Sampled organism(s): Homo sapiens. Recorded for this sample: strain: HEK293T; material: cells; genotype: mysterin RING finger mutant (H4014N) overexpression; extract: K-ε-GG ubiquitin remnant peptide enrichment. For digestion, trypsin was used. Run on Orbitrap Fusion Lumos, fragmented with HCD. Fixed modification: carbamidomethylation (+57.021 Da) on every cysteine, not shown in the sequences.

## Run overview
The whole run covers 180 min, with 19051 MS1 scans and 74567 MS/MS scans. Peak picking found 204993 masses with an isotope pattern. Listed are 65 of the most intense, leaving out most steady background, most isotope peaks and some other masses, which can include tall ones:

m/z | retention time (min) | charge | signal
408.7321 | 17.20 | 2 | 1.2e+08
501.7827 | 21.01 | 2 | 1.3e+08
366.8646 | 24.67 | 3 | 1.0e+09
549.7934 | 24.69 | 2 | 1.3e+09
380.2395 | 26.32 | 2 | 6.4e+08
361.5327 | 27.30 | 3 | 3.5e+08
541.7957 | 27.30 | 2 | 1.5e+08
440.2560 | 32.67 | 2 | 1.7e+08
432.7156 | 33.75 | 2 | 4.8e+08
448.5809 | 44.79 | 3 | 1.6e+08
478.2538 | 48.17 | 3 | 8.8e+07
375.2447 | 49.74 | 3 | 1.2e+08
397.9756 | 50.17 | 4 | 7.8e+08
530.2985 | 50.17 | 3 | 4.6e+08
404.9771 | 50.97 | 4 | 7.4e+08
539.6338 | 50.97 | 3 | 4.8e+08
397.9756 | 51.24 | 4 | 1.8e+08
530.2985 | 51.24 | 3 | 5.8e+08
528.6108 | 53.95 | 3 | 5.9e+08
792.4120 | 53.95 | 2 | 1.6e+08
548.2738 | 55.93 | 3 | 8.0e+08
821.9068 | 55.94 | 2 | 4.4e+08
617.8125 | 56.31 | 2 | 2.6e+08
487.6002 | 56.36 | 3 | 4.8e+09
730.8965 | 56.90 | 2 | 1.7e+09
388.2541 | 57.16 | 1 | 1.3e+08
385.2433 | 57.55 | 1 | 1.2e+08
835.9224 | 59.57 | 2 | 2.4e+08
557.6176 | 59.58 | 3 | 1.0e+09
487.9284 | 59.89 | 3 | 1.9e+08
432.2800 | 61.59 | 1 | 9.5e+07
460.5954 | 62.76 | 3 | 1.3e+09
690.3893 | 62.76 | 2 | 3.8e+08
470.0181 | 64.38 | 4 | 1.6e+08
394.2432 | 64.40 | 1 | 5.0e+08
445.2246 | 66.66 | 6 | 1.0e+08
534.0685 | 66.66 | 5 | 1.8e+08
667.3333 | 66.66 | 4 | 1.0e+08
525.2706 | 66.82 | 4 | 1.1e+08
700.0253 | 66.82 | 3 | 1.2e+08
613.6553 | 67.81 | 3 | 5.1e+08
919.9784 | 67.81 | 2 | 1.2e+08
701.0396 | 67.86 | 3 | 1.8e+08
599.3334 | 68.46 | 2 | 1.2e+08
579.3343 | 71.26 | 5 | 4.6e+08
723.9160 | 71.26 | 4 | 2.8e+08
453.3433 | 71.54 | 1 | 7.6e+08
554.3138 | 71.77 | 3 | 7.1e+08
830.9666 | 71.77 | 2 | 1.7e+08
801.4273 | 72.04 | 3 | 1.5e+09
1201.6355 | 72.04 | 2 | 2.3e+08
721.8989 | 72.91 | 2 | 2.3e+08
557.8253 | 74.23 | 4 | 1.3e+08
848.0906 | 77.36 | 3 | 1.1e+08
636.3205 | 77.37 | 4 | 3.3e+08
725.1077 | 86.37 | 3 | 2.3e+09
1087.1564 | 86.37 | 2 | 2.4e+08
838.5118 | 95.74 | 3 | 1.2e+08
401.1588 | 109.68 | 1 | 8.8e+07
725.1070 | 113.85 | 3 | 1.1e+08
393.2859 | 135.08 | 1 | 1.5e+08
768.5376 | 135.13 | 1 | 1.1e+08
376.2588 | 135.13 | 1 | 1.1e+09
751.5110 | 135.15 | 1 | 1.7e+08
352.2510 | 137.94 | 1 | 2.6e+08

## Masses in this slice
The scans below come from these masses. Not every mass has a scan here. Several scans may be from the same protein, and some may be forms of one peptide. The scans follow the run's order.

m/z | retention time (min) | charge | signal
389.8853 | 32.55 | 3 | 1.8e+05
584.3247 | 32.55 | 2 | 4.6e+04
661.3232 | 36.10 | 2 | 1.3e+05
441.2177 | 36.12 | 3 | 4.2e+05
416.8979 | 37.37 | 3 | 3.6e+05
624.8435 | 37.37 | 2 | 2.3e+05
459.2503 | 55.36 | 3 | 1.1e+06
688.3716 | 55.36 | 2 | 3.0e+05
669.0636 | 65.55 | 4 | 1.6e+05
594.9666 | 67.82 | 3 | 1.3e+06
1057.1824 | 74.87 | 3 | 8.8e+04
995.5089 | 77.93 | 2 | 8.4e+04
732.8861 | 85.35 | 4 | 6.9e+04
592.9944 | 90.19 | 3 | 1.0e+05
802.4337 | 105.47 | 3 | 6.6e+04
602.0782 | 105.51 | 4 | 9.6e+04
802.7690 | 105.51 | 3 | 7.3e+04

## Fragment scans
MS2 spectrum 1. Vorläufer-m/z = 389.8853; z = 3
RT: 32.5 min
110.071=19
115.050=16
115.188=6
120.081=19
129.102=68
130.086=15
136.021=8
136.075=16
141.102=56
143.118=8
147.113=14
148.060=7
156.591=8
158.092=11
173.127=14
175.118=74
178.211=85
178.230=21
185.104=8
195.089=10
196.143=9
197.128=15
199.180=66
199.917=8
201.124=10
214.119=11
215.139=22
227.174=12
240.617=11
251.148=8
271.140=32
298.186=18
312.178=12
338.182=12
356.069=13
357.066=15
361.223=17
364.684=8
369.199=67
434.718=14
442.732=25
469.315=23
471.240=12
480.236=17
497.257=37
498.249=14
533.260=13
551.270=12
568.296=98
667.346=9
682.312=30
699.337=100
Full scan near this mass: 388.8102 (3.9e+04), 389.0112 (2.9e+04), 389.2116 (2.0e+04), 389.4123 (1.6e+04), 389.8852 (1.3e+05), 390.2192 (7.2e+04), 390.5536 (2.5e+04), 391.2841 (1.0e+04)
Rank 1: LLK(gg)MAQGHR (confidence 99%)
Fragment annotation: {"y1": 175.12, "y2": 312.18, "y2^2+": 156.59, "y3": 369.20, "y3^2+": 185.10, "y4": 497.26, "y5": 568.30, "y6": 699.34, "y7^2+": 471.24, "b2": 227.17, "b3": 469.32, "y1-17": 158.09, "y4-17": 480.24, "y4-17^2+": 240.62, "y5-17": 551.27, "y6-17": 682.31, "a2": 199.18, "GH internal": 195.09, "imm. H": 110.07}

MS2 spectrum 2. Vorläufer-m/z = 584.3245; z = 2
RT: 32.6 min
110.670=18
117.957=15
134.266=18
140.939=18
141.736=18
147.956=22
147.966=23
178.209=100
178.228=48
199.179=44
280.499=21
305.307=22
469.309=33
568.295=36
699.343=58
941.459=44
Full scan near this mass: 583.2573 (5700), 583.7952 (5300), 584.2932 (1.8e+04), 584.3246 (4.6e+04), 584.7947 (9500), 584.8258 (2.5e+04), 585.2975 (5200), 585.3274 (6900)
The same neutral mass as scan 1, in a different charge state and at about the same time. Recurring here: scan 1's b3, y5 and y6.
Rank 1: LLK(gg)MAQGHR (confidence 90%)
Fragment annotation: {"y5": 568.30, "y6": 699.34, "y7": 941.46, "b3": 469.31, "a2": 199.18}

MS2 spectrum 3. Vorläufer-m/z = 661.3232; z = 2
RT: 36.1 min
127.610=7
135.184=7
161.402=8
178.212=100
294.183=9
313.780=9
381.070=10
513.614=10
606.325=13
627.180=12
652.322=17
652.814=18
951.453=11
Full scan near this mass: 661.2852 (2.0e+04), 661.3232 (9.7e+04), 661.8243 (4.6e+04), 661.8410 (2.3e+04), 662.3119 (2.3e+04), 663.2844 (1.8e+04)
Rank 1: QK(gg)DTEPTNFK (confidence 90%)
Fragment annotation: {"y2": 294.18, "y5": 606.33, "y8": 951.45, "precursor-18^2+": 652.32, "precursor-17^2+": 652.81}

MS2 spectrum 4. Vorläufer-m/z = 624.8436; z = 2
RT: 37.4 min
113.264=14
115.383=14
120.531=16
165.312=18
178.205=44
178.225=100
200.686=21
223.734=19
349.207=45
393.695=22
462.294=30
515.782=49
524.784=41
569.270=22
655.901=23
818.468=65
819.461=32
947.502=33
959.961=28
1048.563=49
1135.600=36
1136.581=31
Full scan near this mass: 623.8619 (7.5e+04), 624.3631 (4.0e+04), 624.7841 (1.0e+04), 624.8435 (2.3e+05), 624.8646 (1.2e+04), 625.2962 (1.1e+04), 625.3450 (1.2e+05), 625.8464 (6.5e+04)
Rank 1: LSTENK(gg)ITTK (confidence 99%)
Fragment annotation: {"y3": 349.21, "y4": 462.29, "y6": 818.47, "y7": 947.50, "y8": 1048.56, "y8^2+": 524.78, "y9": 1135.60, "y8-18^2+": 515.78}

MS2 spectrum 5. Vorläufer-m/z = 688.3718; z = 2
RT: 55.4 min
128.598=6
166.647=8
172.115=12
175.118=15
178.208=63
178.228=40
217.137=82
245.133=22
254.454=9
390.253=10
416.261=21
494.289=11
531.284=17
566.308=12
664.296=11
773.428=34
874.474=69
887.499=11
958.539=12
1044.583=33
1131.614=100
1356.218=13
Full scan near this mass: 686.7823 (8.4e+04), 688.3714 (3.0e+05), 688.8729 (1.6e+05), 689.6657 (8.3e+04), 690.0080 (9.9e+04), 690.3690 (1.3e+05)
Rank 1: MLSGLTK(gg)DLQR (confidence 99%)
Fragment annotation: {"y1": 175.12, "y3": 416.26, "y4": 531.28, "y5": 773.43, "y6": 874.47, "y7^2+": 494.29, "y8": 1044.58, "y9": 1131.61, "y9^2+": 566.31, "b2": 245.13, "a2": 217.14}

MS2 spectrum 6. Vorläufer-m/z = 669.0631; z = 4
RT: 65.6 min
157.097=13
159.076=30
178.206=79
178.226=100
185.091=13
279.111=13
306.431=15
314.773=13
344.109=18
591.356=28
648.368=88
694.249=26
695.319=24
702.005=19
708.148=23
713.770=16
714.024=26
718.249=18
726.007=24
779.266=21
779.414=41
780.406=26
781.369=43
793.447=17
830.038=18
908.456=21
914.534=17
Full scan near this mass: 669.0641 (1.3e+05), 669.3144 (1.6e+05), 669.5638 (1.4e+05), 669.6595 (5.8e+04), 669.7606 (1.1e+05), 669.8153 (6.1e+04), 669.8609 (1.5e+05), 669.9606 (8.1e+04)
Rank 1: DAPSLEEVEGHVADGSATEMGTTK(gg)K (confidence 55%)
Fragment annotation: {"y4": 591.36, "y5": 648.37, "y6": 779.41, "y7": 908.46, "a2": 159.08}

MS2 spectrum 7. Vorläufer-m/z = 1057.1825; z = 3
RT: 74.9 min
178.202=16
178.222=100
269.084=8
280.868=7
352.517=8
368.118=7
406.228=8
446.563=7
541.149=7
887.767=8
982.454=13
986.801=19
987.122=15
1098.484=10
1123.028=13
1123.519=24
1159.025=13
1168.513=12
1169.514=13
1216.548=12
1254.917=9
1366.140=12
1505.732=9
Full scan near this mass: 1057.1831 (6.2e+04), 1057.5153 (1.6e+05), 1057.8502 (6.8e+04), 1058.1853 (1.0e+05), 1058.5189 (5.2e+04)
Rank 1: VLGGLGK(gg)DAPSLEEVEGHVADGSATEMGTTK (confidence 60%)
Fragment annotation: {"y4": 406.23, "y10": 982.45, "y12": 1168.51, "y22^2+": 1123.03, "y12 isotope": 1169.51}

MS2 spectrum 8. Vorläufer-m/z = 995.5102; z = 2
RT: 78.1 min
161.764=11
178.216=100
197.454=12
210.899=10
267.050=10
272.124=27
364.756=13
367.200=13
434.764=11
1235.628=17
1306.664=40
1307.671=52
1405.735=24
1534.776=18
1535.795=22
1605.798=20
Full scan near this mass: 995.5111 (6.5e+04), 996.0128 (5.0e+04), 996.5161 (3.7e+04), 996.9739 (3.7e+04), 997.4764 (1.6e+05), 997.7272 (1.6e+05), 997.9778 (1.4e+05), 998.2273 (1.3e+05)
Rank 1: EAALAEVADEK(gg)MLSGLTK (confidence 65%) / EAALAEVADEKMLSGLTK(gg) (confidence 25%)
Fragment annotation under the best match: {"y10": 1235.63, "y11": 1306.66, "y12": 1405.74, "y13": 1534.78, "b3": 272.12, "b4-18": 367.20, "y11 isotope": 1307.67}

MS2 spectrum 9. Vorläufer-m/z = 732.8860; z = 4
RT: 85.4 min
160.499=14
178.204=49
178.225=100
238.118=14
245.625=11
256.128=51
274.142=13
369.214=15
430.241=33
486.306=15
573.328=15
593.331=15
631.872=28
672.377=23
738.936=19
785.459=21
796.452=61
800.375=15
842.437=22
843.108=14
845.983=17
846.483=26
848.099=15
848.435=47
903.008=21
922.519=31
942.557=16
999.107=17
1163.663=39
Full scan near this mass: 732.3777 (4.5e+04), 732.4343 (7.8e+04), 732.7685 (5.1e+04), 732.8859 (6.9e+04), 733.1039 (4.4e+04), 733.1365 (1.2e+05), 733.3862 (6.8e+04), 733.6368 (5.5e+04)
Rank 1: ATTLPTDFNYNVDTLVQLHLK(gg)PGTR (confidence 99%)
Fragment annotation: {"y4": 430.24, "y5": 672.38, "y6": 785.46, "y7": 922.52, "y9": 1163.66, "y10^2+": 631.87, "y12^2+": 738.94, "y13^2+": 796.45, "y14^2+": 845.98, "y15^2+": 903.01, "y21^3+": 848.10, "b3": 274.14, "y9-18^2+": 573.33, "b3-18": 256.13, "b4-18": 369.21, "y14^2+ isotope": 846.48}

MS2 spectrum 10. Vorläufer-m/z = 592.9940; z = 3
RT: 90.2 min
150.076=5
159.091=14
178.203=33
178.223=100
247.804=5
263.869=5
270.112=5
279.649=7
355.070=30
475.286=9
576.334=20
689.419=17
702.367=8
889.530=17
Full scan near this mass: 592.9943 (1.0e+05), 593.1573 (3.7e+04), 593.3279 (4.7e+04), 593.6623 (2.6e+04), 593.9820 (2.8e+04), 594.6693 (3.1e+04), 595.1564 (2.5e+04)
Rank 1: LK(gg)QSMWSLLTALSGK (confidence 90%)
Fragment annotation: {"y5": 475.29, "y6": 576.33, "y7": 689.42, "y9": 889.53, "b5": 702.37, "imm. W": 159.09}

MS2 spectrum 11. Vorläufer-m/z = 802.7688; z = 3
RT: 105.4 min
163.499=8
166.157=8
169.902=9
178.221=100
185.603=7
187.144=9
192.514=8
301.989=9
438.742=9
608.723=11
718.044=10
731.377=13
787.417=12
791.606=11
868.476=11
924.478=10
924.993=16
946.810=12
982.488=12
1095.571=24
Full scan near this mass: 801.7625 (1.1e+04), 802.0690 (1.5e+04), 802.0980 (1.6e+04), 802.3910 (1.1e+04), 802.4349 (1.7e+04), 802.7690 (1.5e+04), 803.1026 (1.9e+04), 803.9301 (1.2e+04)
Rank 1: ITTK(gg)NAFGLHLIDFMSEILK as its M+1 isotope (confidence 60%)
Fragment annotation: {"y3^2+": 187.14, "y8": 982.49, "y9": 1095.57, "y16^2+": 924.48}

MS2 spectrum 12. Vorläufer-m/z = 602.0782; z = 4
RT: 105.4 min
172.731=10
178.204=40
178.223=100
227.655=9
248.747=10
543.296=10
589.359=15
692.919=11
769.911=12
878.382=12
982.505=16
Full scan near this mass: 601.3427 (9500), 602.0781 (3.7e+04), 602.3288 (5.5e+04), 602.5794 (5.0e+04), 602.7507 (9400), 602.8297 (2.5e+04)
Rank 1: ITTK(gg)NAFGLHLIDFMSEILK (confidence 60%)
Fragment annotation: {"y5": 589.36, "y8": 982.51, "b13^2+": 769.91}

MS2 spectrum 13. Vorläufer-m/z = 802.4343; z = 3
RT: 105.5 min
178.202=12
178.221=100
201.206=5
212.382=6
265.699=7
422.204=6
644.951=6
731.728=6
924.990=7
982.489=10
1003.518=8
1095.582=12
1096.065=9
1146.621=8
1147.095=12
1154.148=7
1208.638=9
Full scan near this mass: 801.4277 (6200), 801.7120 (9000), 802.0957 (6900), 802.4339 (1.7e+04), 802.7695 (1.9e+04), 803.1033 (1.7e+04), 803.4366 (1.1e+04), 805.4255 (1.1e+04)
Rank 1: ITTK(gg)NAFGLHLIDFMSEILK (confidence 90%)
Fragment annotation: {"y8": 982.49, "y9": 1095.58, "y10": 1208.64, "y18^2+": 1096.07, "y19^2+": 1146.62}

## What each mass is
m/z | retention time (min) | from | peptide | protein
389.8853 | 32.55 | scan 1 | LLK(gg)MAQGHR | NCAPH
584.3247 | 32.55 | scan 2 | LLK(gg)MAQGHR | NCAPH
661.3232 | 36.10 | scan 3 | QK(gg)DTEPTNFK | NCAPH
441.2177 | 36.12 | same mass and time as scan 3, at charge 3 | QK(gg)DTEPTNFK | NCAPH
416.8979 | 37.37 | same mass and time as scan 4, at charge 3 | LSTENK(gg)ITTK | NCAPH
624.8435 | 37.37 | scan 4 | LSTENK(gg)ITTK | NCAPH
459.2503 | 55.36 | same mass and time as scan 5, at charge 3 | MLSGLTK(gg)DLQR | NCAPH
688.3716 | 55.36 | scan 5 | MLSGLTK(gg)DLQR | NCAPH
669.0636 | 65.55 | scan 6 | DAPSLEEVEGHVADGSATEMGTTK(gg)K (uncertain) | NCAPH, if the peptide is right
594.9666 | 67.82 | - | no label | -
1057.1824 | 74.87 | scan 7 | VLGGLGK(gg)DAPSLEEVEGHVADGSATEMGTTK (uncertain) | NCAPH, if the peptide is right
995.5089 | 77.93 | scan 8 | EAALAEVADEK(gg)MLSGLTK (site uncertain) | NCAPH
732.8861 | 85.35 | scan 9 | ATTLPTDFNYNVDTLVQLHLK(gg)PGTR | NCAPH
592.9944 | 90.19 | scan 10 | LK(gg)QSMWSLLTALSGK | NCAPH
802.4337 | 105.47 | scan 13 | ITTK(gg)NAFGLHLIDFMSEILK | NCAPH
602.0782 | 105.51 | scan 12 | ITTK(gg)NAFGLHLIDFMSEILK (uncertain) | NCAPH, if the peptide is right
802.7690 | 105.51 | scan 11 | ITTK(gg)NAFGLHLIDFMSEILK as its M+1 isotope (uncertain) | NCAPH, if the peptide is right

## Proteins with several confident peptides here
- Scans 1, 2, 3, 4, 5, 8, 9, 10 and 13: 8 peptides of Condensin complex subunit 2 (NCAPH, Q15003). These scans cover residues 117-152, 505-538, 647-661 and 675-696 of its 741 residues. Scans 6, 7, 11 and 12 may belong here too.